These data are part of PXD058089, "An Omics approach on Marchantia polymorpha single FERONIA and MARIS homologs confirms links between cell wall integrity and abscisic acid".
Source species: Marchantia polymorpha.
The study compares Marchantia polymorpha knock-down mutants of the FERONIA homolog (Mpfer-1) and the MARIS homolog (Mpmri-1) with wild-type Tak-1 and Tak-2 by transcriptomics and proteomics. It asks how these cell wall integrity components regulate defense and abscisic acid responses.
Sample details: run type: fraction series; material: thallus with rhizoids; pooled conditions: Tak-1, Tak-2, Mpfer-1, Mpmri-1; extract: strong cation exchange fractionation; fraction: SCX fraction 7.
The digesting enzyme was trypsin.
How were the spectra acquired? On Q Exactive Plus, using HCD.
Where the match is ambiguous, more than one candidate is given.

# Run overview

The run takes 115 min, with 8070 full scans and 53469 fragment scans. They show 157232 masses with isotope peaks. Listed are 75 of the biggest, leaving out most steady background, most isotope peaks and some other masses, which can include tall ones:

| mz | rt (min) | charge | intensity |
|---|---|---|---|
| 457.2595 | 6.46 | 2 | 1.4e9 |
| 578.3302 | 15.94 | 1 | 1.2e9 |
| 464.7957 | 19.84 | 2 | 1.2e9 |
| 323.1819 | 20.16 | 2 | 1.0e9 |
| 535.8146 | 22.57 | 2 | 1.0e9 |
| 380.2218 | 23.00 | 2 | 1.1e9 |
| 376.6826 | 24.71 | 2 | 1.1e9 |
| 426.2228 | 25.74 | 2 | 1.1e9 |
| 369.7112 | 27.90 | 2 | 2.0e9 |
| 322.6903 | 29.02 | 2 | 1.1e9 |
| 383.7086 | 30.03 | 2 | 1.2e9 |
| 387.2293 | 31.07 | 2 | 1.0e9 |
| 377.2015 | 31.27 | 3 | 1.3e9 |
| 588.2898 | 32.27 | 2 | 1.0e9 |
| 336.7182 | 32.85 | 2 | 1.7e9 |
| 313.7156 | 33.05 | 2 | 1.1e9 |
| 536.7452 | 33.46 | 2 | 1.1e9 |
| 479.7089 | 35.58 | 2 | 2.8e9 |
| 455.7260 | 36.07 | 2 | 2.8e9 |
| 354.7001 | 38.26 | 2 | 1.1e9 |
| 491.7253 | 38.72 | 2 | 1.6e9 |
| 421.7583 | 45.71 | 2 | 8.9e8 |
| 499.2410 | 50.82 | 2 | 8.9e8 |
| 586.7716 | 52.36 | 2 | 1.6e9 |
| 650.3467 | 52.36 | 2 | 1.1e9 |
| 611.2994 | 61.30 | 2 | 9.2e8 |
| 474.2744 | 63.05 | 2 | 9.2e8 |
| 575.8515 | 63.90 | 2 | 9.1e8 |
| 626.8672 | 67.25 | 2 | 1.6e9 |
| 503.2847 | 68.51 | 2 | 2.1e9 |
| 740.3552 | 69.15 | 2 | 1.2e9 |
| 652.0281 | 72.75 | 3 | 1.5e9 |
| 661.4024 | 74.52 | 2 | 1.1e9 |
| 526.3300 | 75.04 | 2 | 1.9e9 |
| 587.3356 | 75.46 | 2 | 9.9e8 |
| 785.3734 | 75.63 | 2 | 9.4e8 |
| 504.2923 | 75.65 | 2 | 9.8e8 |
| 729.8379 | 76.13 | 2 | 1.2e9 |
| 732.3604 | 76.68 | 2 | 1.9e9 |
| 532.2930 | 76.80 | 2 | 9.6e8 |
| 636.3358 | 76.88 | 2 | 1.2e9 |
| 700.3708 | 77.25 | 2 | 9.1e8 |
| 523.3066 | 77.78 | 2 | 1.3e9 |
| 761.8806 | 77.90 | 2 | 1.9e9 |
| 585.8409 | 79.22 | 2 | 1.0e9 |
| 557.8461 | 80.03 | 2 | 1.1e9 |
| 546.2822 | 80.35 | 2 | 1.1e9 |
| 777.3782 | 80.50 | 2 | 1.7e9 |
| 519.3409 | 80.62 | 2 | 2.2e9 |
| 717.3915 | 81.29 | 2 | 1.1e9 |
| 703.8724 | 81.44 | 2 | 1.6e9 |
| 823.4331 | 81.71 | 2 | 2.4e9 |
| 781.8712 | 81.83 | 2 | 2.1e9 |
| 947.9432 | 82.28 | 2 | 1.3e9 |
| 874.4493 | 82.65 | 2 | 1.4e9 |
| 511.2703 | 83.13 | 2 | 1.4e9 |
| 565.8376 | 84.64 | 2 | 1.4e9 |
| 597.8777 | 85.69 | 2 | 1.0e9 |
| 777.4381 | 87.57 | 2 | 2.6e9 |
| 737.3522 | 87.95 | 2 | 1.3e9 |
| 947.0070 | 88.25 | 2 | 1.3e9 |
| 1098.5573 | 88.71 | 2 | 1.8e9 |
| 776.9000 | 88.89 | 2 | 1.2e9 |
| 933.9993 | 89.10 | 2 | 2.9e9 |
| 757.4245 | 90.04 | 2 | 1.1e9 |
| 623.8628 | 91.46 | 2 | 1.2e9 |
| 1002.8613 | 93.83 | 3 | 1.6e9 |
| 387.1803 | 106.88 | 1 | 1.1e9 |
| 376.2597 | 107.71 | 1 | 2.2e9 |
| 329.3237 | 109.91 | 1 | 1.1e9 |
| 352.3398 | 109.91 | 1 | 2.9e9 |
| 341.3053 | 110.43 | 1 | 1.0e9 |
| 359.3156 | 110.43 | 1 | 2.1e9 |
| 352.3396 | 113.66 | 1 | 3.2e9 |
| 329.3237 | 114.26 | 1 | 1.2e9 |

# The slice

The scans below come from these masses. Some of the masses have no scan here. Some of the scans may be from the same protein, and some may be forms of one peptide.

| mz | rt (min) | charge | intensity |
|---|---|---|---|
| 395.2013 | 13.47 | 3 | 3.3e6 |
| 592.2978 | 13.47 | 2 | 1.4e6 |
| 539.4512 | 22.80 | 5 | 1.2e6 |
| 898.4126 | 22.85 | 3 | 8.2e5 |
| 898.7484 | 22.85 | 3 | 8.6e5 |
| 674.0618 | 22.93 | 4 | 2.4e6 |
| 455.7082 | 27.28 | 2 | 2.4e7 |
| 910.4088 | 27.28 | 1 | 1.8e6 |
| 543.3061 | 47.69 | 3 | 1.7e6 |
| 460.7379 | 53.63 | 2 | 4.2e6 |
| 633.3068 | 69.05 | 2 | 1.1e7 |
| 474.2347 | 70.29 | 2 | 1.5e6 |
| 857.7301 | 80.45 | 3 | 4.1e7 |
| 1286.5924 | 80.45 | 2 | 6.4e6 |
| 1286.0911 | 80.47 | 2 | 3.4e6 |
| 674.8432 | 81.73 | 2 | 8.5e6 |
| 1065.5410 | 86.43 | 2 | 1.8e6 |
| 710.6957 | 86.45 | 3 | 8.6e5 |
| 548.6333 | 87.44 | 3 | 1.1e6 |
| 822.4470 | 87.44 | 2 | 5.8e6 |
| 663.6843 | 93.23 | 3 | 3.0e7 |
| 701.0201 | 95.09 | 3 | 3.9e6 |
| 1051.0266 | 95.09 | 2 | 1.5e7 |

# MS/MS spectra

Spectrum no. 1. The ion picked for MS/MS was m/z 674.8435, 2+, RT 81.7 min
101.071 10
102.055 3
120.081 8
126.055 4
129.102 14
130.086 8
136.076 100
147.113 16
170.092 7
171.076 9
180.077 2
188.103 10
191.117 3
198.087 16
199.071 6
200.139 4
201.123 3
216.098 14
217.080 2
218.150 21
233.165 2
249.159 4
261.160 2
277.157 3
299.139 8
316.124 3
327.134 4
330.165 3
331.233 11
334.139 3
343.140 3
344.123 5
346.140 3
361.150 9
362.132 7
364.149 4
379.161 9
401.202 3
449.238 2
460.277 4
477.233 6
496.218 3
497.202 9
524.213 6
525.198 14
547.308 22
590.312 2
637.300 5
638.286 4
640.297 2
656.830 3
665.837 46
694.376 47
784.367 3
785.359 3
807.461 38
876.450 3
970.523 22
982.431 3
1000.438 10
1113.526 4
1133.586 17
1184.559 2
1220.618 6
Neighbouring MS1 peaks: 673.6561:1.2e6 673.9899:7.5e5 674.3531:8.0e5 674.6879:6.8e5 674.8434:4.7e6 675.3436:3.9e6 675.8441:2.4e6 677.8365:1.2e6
Peak identities: y1 at 147.11, y2 at 218.15, y3 at 331.23, y4 at 460.28, y5 at 547.31, y6 at 694.38, y7 at 807.46, y8 at 970.52, y9 at 1133.59, y10 at 1220.62, b2 at 216.10, b3 at 379.16, y1-H2O at 129.10, y1-NH3 at 130.09, y2-H2O at 200.14, y2-NH3 at 201.12, b2-H2O at 198.09, b2-NH3 at 199.07, b3-H2O at 361.15, b3-NH3 at 362.13, b4-H2O at 524.21, b4-NH3 at 525.20, b5-H2O at 637.30, b5-NH3 at 638.29, b6-H2O at 784.37, b8-H2O at 1000.44, b9-H2O at 1113.53, b10-H2O at 1184.56, a1 at 101.07, a2 at 188.10, precursor-H2O++ at 665.84, internal SE at 217.08, internal LF-CO at 233.17, internal YL-CO at 249.16, internal LF at 261.16, internal YL at 277.16, internal YY-CO at 299.14, internal YY at 327.13, internal SEI at 330.17, internal FSE-H2O at 346.14, internal FSE at 364.15, internal SEIA at 401.20, internal LFSE at 477.23, imm(E) at 102.06, imm(F) at 120.08, imm(Y) at 136.08
First choice: QSYYLFSEIAK
Confidence: very high, 99%
Other candidates: n/a

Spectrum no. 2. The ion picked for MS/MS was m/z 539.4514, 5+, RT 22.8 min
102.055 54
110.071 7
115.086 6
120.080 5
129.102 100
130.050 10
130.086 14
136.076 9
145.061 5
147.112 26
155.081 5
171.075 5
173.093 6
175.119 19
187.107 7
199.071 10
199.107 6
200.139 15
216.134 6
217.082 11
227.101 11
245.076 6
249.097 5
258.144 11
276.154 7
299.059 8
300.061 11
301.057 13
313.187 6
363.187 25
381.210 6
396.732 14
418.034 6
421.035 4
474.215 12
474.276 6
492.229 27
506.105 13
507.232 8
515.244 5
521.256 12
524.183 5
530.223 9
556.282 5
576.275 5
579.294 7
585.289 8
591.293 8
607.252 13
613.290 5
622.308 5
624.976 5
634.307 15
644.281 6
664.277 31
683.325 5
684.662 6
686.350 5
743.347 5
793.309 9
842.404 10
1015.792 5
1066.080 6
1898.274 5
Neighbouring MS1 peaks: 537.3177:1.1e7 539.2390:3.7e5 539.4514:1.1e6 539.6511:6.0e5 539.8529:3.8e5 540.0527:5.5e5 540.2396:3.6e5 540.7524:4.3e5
Peak identities: y1 at 147.11, y2 at 276.15, y3 at 363.19, y4 at 492.23, y5 at 607.25, y6 at 664.28, y7 at 793.31, b2 at 200.14, b5 at 515.24, b6 at 644.28, b7 at 743.35, b12++ at 622.31, b13++ at 686.35, b17+++ at 591.29, b18+++ at 634.31, y1-H2O at 129.10, y1-NH3 at 130.09, y2-H2O at 258.14, y3-H2O++ at 173.09, y4-H2O at 474.22, internal SKP at 313.19, imm(E) at 102.06
First choice: AKEDAEVVKGESKPESSEEGDESEK
Confidence: very high, 99%
Other candidates: n/a

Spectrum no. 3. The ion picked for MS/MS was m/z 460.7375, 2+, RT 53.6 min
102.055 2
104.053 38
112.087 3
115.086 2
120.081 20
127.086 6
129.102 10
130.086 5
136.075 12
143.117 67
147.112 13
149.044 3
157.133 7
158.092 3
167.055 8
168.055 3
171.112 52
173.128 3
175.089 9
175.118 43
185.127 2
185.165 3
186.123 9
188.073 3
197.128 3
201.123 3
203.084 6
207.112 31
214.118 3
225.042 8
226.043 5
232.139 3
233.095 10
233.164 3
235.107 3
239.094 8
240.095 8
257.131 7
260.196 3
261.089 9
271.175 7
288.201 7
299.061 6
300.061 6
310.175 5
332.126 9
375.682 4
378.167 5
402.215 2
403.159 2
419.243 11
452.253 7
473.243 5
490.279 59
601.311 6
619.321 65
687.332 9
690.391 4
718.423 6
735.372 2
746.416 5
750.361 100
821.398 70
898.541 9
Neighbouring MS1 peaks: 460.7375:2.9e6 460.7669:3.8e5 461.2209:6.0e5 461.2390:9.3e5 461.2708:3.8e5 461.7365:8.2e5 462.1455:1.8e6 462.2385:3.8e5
Peak identities: y1 at 175.12, y2 at 288.20, y3 at 419.24, y4 at 490.28, y5 at 619.32, y6 at 750.36, y6++ at 375.68, y7 at 821.40, b2 at 171.11, y1-NH3 at 158.09, y2-NH3 at 271.18, y3-NH3 at 402.22, y5-H2O at 601.31, a2 at 143.12, internal AM-CO at 175.09, internal AM at 203.08, internal ME-CO at 233.10, internal ME at 261.09, internal AME at 332.13, imm(E) at 102.06, imm(M) at 104.05, imm(R-NH3) at 112.09
First choice: VAMEAMIR
Confidence: very high, 99%
Other candidates: n/a

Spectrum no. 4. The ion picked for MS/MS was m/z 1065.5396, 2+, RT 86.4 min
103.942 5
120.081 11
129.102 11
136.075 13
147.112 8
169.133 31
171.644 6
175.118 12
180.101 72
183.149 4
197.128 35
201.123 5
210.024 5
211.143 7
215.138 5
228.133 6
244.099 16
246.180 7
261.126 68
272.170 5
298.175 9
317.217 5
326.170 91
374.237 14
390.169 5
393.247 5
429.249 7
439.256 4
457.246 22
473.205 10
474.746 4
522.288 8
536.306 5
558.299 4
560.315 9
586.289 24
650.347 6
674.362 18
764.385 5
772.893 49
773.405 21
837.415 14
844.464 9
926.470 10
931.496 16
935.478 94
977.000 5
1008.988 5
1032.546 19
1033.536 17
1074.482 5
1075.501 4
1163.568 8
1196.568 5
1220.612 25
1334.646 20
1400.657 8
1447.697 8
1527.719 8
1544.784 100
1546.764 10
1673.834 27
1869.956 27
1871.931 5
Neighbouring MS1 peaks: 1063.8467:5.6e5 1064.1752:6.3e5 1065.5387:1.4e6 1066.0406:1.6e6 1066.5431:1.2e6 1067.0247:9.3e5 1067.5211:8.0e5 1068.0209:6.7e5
Peak identities: y1 at 147.11, y2 at 246.18, y3 at 317.22, y4 at 374.24, y5 at 560.32, y6 at 674.36, y8 at 844.46, y9 at 931.50, y10 at 1032.55, y12 at 1220.61, y13 at 1334.65, y15 at 1544.78, y15++ at 772.89, y16 at 1673.83, y16++ at 837.42, y18 at 1869.96, y18++ at 935.48, y19++ at 1008.99, b2 at 261.13, b4 at 457.25, b5 at 586.29, y1-H2O at 129.10, y15-NH3++ at 764.39, y18-H2O++ at 926.47, y19-CH4SO++ at 977.00, b2-CH4SO at 197.13, b4-CH4SO at 393.25, b5-CH4SO at 522.29, a4 at 429.25, precursor-CH4SO++ at 1033.54, internal PL-CO at 183.15, internal PL at 211.14, internal LN at 228.13, internal PVE at 326.17, internal VEPL at 439.26, internal M[Oxidation]PVE at 473.21, internal PVEPL at 536.31, internal PVEPLN at 650.35
First choice: IM[Oxidation]PVEPLNGMTSAVNWGAVK
Confidence: very high, 99%
Other candidates: n/a

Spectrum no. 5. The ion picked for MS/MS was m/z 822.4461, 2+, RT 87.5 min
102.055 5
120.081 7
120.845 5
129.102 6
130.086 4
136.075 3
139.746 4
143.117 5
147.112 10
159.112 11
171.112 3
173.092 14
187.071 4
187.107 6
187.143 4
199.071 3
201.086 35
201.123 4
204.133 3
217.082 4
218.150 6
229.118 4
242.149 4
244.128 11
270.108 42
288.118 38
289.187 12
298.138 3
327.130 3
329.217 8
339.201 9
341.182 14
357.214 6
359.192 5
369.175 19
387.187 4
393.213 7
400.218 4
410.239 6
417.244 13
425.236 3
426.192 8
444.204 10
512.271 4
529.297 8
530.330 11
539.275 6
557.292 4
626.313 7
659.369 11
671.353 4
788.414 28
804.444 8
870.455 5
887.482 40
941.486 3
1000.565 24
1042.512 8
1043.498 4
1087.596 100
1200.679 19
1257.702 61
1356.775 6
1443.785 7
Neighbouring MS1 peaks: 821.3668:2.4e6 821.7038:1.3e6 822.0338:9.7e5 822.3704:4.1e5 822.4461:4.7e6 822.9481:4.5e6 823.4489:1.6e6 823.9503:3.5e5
Peak identities: y1 at 147.11, y2 at 218.15, y3 at 289.19, y4 at 417.24, y5 at 530.33, y6 at 659.37, y7 at 788.41, y8 at 887.48, y9 at 1000.57, y10 at 1087.60, y11 at 1200.68, y12 at 1257.70, y13 at 1356.78, b2 at 201.09, b3 at 288.12, b4 at 387.19, b5 at 444.20, b6 at 557.29, y1-H2O at 129.10, y1-NH3 at 130.09, y2-NH3 at 201.12, y4-NH3 at 400.22, y8-NH3 at 870.46, b3-H2O at 270.11, b4-H2O at 369.18, b7-H2O at 626.31, a2 at 173.09, a4 at 359.19, a6 at 529.30, internal GI-CO at 143.12, internal SV-CO at 159.11, internal GI at 171.11, internal SV at 187.11, internal ES-H2O at 199.07, internal ES at 217.08, internal VE at 229.12, internal LQ at 242.15, internal SVG at 244.13, internal SVGI at 357.21, imm(E) at 102.06
First choice: AESVGISLVEELQAAK
Confidence: very high, 99%
Other candidates: n/a

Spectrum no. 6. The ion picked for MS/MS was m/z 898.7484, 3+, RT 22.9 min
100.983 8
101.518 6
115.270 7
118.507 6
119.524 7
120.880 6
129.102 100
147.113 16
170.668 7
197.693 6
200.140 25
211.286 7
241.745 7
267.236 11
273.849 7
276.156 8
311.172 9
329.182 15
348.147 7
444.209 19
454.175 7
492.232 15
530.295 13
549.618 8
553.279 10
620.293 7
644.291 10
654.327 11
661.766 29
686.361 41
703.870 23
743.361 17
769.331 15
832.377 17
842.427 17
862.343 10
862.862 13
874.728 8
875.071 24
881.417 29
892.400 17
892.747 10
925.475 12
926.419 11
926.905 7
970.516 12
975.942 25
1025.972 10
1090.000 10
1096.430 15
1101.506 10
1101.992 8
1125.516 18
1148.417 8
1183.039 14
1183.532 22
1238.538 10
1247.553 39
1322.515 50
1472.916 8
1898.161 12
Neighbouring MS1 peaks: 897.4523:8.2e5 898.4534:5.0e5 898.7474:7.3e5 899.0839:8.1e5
Peak identities: y1 at 147.11, y2 at 276.16, y4 at 492.23, y10 at 1096.43, y12 at 1322.52, y12++ at 661.77, y14++ at 769.33, y18++ at 975.94, y20++ at 1090.00, y21++ at 1125.52, y22++ at 1183.04, y23++ at 1247.55, b2 at 200.14, b3 at 329.18, b4 at 444.21, b6 at 644.29, b7 at 743.36, b8 at 842.43, b9 at 970.52, b13++ at 686.36, b21++ at 1101.51, y1-H2O at 129.10, y23-H2O++ at 1238.54, b3-H2O at 311.17, precursor-NH3+++ at 892.75, y22++ isotope at 1183.53
First choice: AKEDAEVVKGESKPESSEEGDESEK picked at isotope +1
Confidence: very high, 99%
Other candidates: n/a

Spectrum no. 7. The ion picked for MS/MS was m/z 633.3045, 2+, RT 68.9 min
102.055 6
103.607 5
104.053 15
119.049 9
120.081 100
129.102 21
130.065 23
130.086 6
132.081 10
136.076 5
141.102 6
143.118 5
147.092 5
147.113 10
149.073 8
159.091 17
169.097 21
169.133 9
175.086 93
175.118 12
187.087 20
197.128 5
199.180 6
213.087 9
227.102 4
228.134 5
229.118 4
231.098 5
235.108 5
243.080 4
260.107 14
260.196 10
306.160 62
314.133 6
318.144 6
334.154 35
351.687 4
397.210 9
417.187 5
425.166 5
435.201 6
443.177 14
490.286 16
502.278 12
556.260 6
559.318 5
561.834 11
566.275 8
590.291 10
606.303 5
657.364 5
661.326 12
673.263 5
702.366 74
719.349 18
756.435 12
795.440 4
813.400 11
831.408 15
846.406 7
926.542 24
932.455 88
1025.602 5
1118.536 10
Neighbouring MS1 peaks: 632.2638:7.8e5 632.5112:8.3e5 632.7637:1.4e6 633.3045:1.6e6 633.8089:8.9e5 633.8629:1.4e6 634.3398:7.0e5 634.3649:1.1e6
Peak identities: y1 at 147.11, y2 at 260.20, y4 at 490.29, y6 at 702.37, y6++ at 351.69, y7 at 831.41, y8 at 932.46, y9 at 1118.54, b2 at 334.15, b3 at 435.20, y1-H2O at 129.10, y1-NH3 at 130.09, y7-H2O at 813.40, b3-H2O at 417.19, a2 at 306.16, internal PD at 213.09, internal EP at 227.10, internal TE at 231.10, internal PDT at 314.13, internal TEPD at 443.18, internal PDTEL at 556.26, imm(E) at 102.06, imm(F) at 120.08, imm(W) at 159.09
First choice: FWTEPDTELK
Confidence: very high, 99%
Other candidates: n/a
Looks chimeric with: GSPVGIVNIGPTR, 2+, precursor 633.86. Ions: y1 at 175.12, y6 at 657.36, y7 at 756.44, y9 at 926.54, y10 at 1025.60

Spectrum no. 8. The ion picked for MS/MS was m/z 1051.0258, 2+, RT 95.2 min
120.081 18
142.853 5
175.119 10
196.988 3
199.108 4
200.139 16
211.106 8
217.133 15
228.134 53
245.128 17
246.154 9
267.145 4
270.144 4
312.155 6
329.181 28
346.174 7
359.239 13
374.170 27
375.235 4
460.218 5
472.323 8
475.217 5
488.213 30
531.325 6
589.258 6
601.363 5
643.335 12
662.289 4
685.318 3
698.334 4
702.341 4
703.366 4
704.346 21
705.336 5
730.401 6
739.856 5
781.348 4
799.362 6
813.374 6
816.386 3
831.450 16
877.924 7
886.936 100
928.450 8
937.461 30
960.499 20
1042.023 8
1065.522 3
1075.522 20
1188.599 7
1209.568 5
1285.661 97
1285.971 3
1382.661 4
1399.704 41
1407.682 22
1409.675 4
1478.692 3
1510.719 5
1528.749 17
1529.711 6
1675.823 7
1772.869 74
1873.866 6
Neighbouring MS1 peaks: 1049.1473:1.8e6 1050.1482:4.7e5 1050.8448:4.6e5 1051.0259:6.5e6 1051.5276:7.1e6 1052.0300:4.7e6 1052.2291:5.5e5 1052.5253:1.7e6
Peak identities: y1 at 175.12, y2 at 246.15, y3 at 359.24, y4 at 472.32, y5 at 601.36, y6 at 730.40, y7 at 831.45, y8 at 960.50, y9 at 1075.52, y10 at 1188.60, y11 at 1285.66, y11++ at 643.34, y12 at 1399.70, y13 at 1528.75, y14 at 1675.82, y15 at 1772.87, y15++ at 886.94, y16++ at 937.46, b2 at 228.13, b3 at 329.18, b6 at 702.34, b7 at 816.39, y12-NH3 at 1382.66, y13-H2O at 1510.72, y15-H2O++ at 877.92, y16-H2O++ at 928.45, b2-NH3 at 211.11, b3-NH3 at 312.16, b6-NH3 at 685.32, b7-NH3 at 799.36, a2 at 200.14, precursor-H2O++ at 1042.02, internal TP at 199.11, internal PF-CO at 217.13, internal PF at 245.13, internal TPF at 346.17, internal PFE at 374.17, internal TPFE at 475.22, internal PFEN at 488.21, imm(F) at 120.08
First choice: NLTPFENPLDETEEILAR
Confidence: very high, 99%
Other candidates: n/a

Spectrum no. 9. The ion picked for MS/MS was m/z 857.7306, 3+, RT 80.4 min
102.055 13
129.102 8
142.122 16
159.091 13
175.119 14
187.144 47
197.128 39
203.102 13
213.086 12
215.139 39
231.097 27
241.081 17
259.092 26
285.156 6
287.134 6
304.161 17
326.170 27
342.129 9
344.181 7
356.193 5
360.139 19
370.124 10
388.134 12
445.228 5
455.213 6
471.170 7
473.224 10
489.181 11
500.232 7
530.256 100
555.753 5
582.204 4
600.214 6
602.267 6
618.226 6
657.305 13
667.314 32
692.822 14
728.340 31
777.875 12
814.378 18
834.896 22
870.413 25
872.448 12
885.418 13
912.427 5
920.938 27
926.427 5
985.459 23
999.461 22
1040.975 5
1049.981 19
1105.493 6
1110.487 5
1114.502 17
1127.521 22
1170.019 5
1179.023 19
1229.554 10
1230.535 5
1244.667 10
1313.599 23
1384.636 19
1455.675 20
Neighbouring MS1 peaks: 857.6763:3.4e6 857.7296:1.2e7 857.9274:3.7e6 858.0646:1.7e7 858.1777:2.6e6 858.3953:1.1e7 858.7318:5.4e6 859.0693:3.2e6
Peak identities: y1 at 175.12, y2 at 304.16, y4 at 530.26, y5 at 667.31, y6 at 814.38, y7 at 885.42, y8 at 999.46, y8++ at 500.23, y9 at 1127.52, y10 at 1313.60, y10++ at 657.31, y11 at 1384.64, y11++ at 692.82, y12 at 1455.68, y12++ at 728.34, y13++ at 777.88, y14++ at 834.90, y15++ at 870.41, y16++ at 920.94, y17++ at 985.46, y18++ at 1049.98, y19++ at 1114.50, y20++ at 1179.02, y21++ at 1229.55, b2 at 215.14, b3 at 344.18, b4 at 473.22, b5 at 602.27, y2-NH3 at 287.13, y9-NH3 at 1110.49, y9-NH3++ at 555.75, y16-NH3++ at 912.43, y18-H2O++ at 1040.98, y19-H2O++ at 1105.49, y20-H2O++ at 1170.02, b2-H2O at 197.13, b3-H2O at 326.17, b4-H2O at 455.21, a2 at 187.14, a4 at 445.23, internal TE-CO at 203.10, internal TE-H2O at 213.09, internal TE at 231.10, internal EE-H2O at 241.08, internal EE at 259.09, internal ANV at 285.16, internal TEE-H2O at 342.13, internal ANVA at 356.19, internal TEE at 360.14, internal EEE-H2O at 370.12, internal EEE at 388.13, internal TEEE at 489.18, imm(E) at 102.06, imm(W) at 159.09
First choice: ITEEEETANVAAWQNAFHPEER
Confidence: very high, 99%
Other candidates: n/a

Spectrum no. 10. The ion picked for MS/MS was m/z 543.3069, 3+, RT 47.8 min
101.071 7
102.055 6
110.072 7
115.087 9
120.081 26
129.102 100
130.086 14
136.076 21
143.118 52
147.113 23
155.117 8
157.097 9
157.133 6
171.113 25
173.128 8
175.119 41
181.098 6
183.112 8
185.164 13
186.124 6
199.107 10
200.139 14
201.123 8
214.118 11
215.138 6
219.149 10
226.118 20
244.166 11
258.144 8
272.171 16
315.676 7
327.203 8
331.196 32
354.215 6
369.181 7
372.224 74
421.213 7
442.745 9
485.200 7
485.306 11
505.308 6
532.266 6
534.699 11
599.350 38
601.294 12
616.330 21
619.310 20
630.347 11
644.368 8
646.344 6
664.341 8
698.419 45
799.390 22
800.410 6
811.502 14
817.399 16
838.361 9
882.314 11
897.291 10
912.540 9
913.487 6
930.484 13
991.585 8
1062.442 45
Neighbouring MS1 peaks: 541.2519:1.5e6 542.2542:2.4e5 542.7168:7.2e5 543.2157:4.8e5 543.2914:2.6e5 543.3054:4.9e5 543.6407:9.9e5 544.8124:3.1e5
Peak identities: y1 at 147.11, y3 at 372.22, y4 at 485.31, y5 at 599.35, y6 at 698.42, y7 at 811.50, y8 at 912.54, y9++ at 505.31, b2 at 200.14, b6 at 532.27, b7 at 619.31, b9 at 817.40, b10 at 930.48, y1-H2O at 129.10, y1-NH3 at 130.09, y2-NH3 at 258.14, y3-H2O at 354.22, y9-H2O at 991.59, b2-NH3 at 183.11, b3-H2O++ at 120.08, b5-H2O++ at 214.12, b7-H2O at 601.29, b9-H2O at 799.39, internal LVN at 327.20, imm(Q) at 101.07
First choice: AKGSTSSPTLVNLPQK
Confidence: very high, 99%
Other candidates: n/a

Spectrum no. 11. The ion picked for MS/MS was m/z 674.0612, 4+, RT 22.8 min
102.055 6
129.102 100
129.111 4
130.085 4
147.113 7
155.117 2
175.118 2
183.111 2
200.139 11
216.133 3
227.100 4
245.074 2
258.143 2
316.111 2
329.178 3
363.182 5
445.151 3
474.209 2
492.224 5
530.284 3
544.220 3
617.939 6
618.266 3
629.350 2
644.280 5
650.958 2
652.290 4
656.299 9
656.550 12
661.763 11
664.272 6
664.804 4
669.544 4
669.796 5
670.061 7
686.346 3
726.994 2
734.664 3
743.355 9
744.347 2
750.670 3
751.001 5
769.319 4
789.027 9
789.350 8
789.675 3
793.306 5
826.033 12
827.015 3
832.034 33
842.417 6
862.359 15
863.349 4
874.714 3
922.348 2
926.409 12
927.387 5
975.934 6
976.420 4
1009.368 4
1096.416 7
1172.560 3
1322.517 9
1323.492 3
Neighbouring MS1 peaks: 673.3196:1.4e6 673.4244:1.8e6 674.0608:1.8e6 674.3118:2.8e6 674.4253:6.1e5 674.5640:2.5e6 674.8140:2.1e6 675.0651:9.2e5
Same neutral mass as scan 2, at another charge and at about the same time. Recurring here: that scan's b6, b7, b13++, y1, y3, y4, y6 and y7.
Peak identities: y1 at 147.11, y3 at 363.18, y4 at 492.22, y6 at 664.27, y7 at 793.31, y8 at 922.35, y9 at 1009.37, y10 at 1096.42, y12 at 1322.52, y12++ at 661.76, y14++ at 769.32, y16++ at 862.36, y17++ at 926.41, y17+++ at 617.94, y18++ at 975.93, y18+++ at 650.96, y20+++ at 726.99, y21+++ at 750.67, y22+++ at 789.03, y23+++ at 832.03, y24+++ at 874.71, y24++++ at 656.30, b2 at 200.14, b3 at 329.18, b6 at 644.28, b7 at 743.36, b8 at 842.42, b13++ at 686.35, b21+++ at 734.66, y1-H2O at 129.10, y1-NH3 at 130.09, y2-H2O at 258.14, y4-H2O at 474.21, b2-NH3 at 183.11, precursor-H2O++++ at 669.54, precursor-NH3++++ at 669.80, internal SK at 216.13, internal PE at 227.10, internal ED at 245.07, internal EDA at 316.11, internal EDAE at 445.15, imm(E) at 102.06, y24++++ isotope at 656.55, y21+++ isotope at 751.00
First choice: AKEDAEVVKGESKPESSEEGDESEK
Confidence: very high, 99%
Other candidates: n/a

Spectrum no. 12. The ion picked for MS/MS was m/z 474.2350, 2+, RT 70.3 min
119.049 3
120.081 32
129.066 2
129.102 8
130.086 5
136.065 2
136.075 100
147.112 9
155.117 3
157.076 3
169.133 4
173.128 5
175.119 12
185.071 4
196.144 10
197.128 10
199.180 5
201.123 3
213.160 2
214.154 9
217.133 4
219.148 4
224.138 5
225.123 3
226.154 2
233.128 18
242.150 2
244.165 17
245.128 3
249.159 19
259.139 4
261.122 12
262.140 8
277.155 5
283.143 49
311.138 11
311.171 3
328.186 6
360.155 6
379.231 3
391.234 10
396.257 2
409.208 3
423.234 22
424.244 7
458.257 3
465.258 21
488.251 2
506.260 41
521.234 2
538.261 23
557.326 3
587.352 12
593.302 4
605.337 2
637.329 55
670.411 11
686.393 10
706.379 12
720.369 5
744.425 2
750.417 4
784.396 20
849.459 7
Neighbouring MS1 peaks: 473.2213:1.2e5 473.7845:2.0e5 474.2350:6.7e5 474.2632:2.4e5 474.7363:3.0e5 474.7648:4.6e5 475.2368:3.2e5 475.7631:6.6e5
Peak identities: y1 at 175.12, y3 at 423.23, y4 at 538.26, y5 at 637.33, y6 at 784.40, b2 at 311.14, y2-NH3 at 259.14, y4-NH3 at 521.23, y4-NH3++ at 261.12, a2 at 283.14, imm(F) at 120.08, imm(Y) at 136.08
First choice: YFVDFTR
Confidence: very high, 99%
Other candidates: n/a

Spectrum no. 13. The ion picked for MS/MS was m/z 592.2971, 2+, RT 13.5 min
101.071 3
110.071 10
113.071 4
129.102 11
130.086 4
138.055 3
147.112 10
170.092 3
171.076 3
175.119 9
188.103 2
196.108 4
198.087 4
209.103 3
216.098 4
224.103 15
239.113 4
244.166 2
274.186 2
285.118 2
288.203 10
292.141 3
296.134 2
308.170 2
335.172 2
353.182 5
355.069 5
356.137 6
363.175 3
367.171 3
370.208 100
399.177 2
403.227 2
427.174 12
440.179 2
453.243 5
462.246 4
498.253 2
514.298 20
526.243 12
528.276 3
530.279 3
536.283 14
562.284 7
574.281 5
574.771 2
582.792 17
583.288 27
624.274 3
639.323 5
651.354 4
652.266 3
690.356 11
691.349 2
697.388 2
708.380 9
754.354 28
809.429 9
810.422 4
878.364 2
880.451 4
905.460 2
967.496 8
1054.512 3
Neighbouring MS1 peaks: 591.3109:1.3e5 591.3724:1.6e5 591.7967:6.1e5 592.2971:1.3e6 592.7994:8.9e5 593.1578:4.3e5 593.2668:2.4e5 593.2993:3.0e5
Peak identities: y1 at 175.12, y2 at 288.20, y4 at 514.30, y5 at 651.35, y6 at 708.38, y7 at 809.43, y8 at 880.45, y9 at 967.50, y10 at 1054.51, b2 at 216.10, y6-H2O at 690.36, y6-NH3 at 691.35, b2-H2O at 198.09, b3-H2O at 285.12, b7-NH3 at 652.27, b9-NH3 at 878.36, a1 at 101.07, a2 at 188.10, precursor-H2O++ at 582.79, precursor-NH3++ at 583.29, internal GHP at 292.14, internal TGH at 296.13, internal ATGH at 367.17, imm(H) at 110.07
First choice: QSSATGHPEIR picked at isotope +1
Confidence: very high, 99%
Other candidates: n/a

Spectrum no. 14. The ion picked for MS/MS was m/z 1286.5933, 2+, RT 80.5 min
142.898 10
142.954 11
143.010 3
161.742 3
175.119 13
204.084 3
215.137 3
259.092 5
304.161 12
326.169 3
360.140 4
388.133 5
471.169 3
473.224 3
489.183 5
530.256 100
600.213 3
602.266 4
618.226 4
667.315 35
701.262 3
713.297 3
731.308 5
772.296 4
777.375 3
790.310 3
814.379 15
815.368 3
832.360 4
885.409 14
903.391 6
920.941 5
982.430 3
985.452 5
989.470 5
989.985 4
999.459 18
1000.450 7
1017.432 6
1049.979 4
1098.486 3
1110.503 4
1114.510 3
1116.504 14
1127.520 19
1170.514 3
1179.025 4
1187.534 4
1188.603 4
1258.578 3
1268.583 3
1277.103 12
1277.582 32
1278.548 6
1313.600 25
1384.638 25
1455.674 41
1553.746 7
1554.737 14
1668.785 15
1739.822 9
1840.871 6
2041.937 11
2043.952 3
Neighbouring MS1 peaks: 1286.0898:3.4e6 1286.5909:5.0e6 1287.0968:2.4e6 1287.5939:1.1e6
Peak identities: y1 at 175.12, y2 at 304.16, y4 at 530.26, y5 at 667.32, y6 at 814.38, y8 at 999.46, y9 at 1127.52, y10 at 1313.60, y11 at 1384.64, y12 at 1455.67, y13 at 1554.74, y14 at 1668.79, y15 at 1739.82, y16 at 1840.87, y16++ at 920.94, y17++ at 985.45, y18++ at 1049.98, y19++ at 1114.51, y20++ at 1179.03, b2 at 215.14, b4 at 473.22, b5 at 602.27, b6 at 731.31, b7 at 832.36, b8 at 903.39, b9 at 1017.43, b10 at 1116.50, b11 at 1187.53, b12 at 1258.58, b18 at 2041.94, y8-NH3 at 982.43, y9-NH3 at 1110.50, b3-H2O at 326.17, b6-H2O at 713.30, b10-H2O at 1098.49, b11-NH3 at 1170.51, precursor-NH3++ at 1277.58, internal EE at 259.09, internal TEE at 360.14, internal EEE at 388.13, internal TEEE at 489.18
First choice: ITEEEETANVAAWQNAFHPEER picked at isotope +1
Confidence: very high, 99%
Other candidates: n/a

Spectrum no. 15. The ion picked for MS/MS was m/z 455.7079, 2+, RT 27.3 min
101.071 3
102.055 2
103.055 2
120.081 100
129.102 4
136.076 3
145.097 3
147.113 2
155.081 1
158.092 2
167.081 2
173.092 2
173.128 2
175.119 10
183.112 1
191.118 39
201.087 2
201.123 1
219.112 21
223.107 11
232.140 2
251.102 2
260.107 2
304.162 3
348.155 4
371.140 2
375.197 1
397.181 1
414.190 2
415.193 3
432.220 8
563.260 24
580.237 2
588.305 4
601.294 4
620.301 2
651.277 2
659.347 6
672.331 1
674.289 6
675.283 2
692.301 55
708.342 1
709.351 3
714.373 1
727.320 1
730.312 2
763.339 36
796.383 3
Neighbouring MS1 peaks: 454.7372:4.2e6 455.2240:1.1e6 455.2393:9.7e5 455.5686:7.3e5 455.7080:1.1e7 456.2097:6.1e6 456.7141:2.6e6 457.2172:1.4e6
Peak identities: y1 at 175.12, y2 at 304.16, y3 at 432.22, y4 at 563.26, y5 at 692.30, y6 at 763.34, b2 at 219.11, b3 at 348.16, y1-NH3 at 158.09, y3-NH3 at 415.19, y5-H2O at 674.29, a2 at 191.12, internal AE-CO at 173.09, internal AE at 201.09, internal MQ at 260.11, imm(Q) at 101.07, imm(E) at 102.06, imm(F) at 120.08
First choice: FAEMQER
Confidence: very high, 99%
Other candidates: n/a

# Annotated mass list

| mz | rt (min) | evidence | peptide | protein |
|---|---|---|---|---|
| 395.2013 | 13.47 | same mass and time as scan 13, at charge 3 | QSSATGHPEIR picked at isotope +1 | Uncharacterized protein (A0A176VH96) |
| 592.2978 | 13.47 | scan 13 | QSSATGHPEIR picked at isotope +1 | Uncharacterized protein (A0A176VH96) |
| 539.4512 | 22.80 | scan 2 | AKEDAEVVKGESKPESSEEGDESEK | Uncharacterized protein (A0A176VH96) |
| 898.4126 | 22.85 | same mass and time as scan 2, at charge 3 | AKEDAEVVKGESKPESSEEGDESEK | Uncharacterized protein (A0A176VH96) |
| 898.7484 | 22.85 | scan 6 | AKEDAEVVKGESKPESSEEGDESEK picked at isotope +1 | Uncharacterized protein (A0A176VH96) |
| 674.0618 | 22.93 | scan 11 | AKEDAEVVKGESKPESSEEGDESEK | Uncharacterized protein (A0A176VH96) |
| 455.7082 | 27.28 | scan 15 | FAEMQER | Uncharacterized protein (A0A176VH96) |
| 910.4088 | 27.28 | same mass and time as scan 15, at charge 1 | FAEMQER | Uncharacterized protein (A0A176VH96) |
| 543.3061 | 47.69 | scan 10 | AKGSTSSPTLVNLPQK | Uncharacterized protein (A0A176VH96) |
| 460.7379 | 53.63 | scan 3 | VAMEAMIR | Uncharacterized protein (A0A176VH96) |
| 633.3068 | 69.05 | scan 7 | FWTEPDTELK | Uncharacterized protein (A0A176VH96) |
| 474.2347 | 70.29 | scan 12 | YFVDFTR | Uncharacterized protein (A0A176VH96) |
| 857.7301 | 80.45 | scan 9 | ITEEEETANVAAWQNAFHPEER | Uncharacterized protein (A0A176VH96) |
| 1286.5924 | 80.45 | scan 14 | ITEEEETANVAAWQNAFHPEER picked at isotope +1 | Uncharacterized protein (A0A176VH96) |
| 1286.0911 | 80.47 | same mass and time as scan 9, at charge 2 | ITEEEETANVAAWQNAFHPEER | Uncharacterized protein (A0A176VH96) |
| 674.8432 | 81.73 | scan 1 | QSYYLFSEIAK | Uncharacterized protein (A0A176VH96) |
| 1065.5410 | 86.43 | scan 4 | IM[Oxidation]PVEPLNGMTSAVNWGAVK | Uncharacterized protein (A0A176VH96) |
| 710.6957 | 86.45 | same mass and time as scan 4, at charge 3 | IM[Oxidation]PVEPLNGMTSAVNWGAVK | Uncharacterized protein (A0A176VH96) |
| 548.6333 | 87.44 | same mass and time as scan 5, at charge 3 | AESVGISLVEELQAAK | Uncharacterized protein (A0A176VH96) |
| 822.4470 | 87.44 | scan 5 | AESVGISLVEELQAAK | Uncharacterized protein (A0A176VH96) |
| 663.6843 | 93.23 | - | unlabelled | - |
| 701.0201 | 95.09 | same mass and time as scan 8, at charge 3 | NLTPFENPLDETEEILAR | Uncharacterized protein (A0A176VH96) |
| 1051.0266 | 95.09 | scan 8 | NLTPFENPLDETEEILAR | Uncharacterized protein (A0A176VH96) |

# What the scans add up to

- Scans 1, 2, 3, 4, 5, 6, 7, 8, 9, 10, 11, 12, 13, 14 and 15: 12 peptides of Uncharacterized protein (AXG93_4888s1070, A0A176VH96). These scans cover residues 36-53, 95-105, 109-124, 133-157, 250-265, 272-279, 284-305, 308-317, 336-355, 398-404, 657-667 and 782-788 of its 793 residues.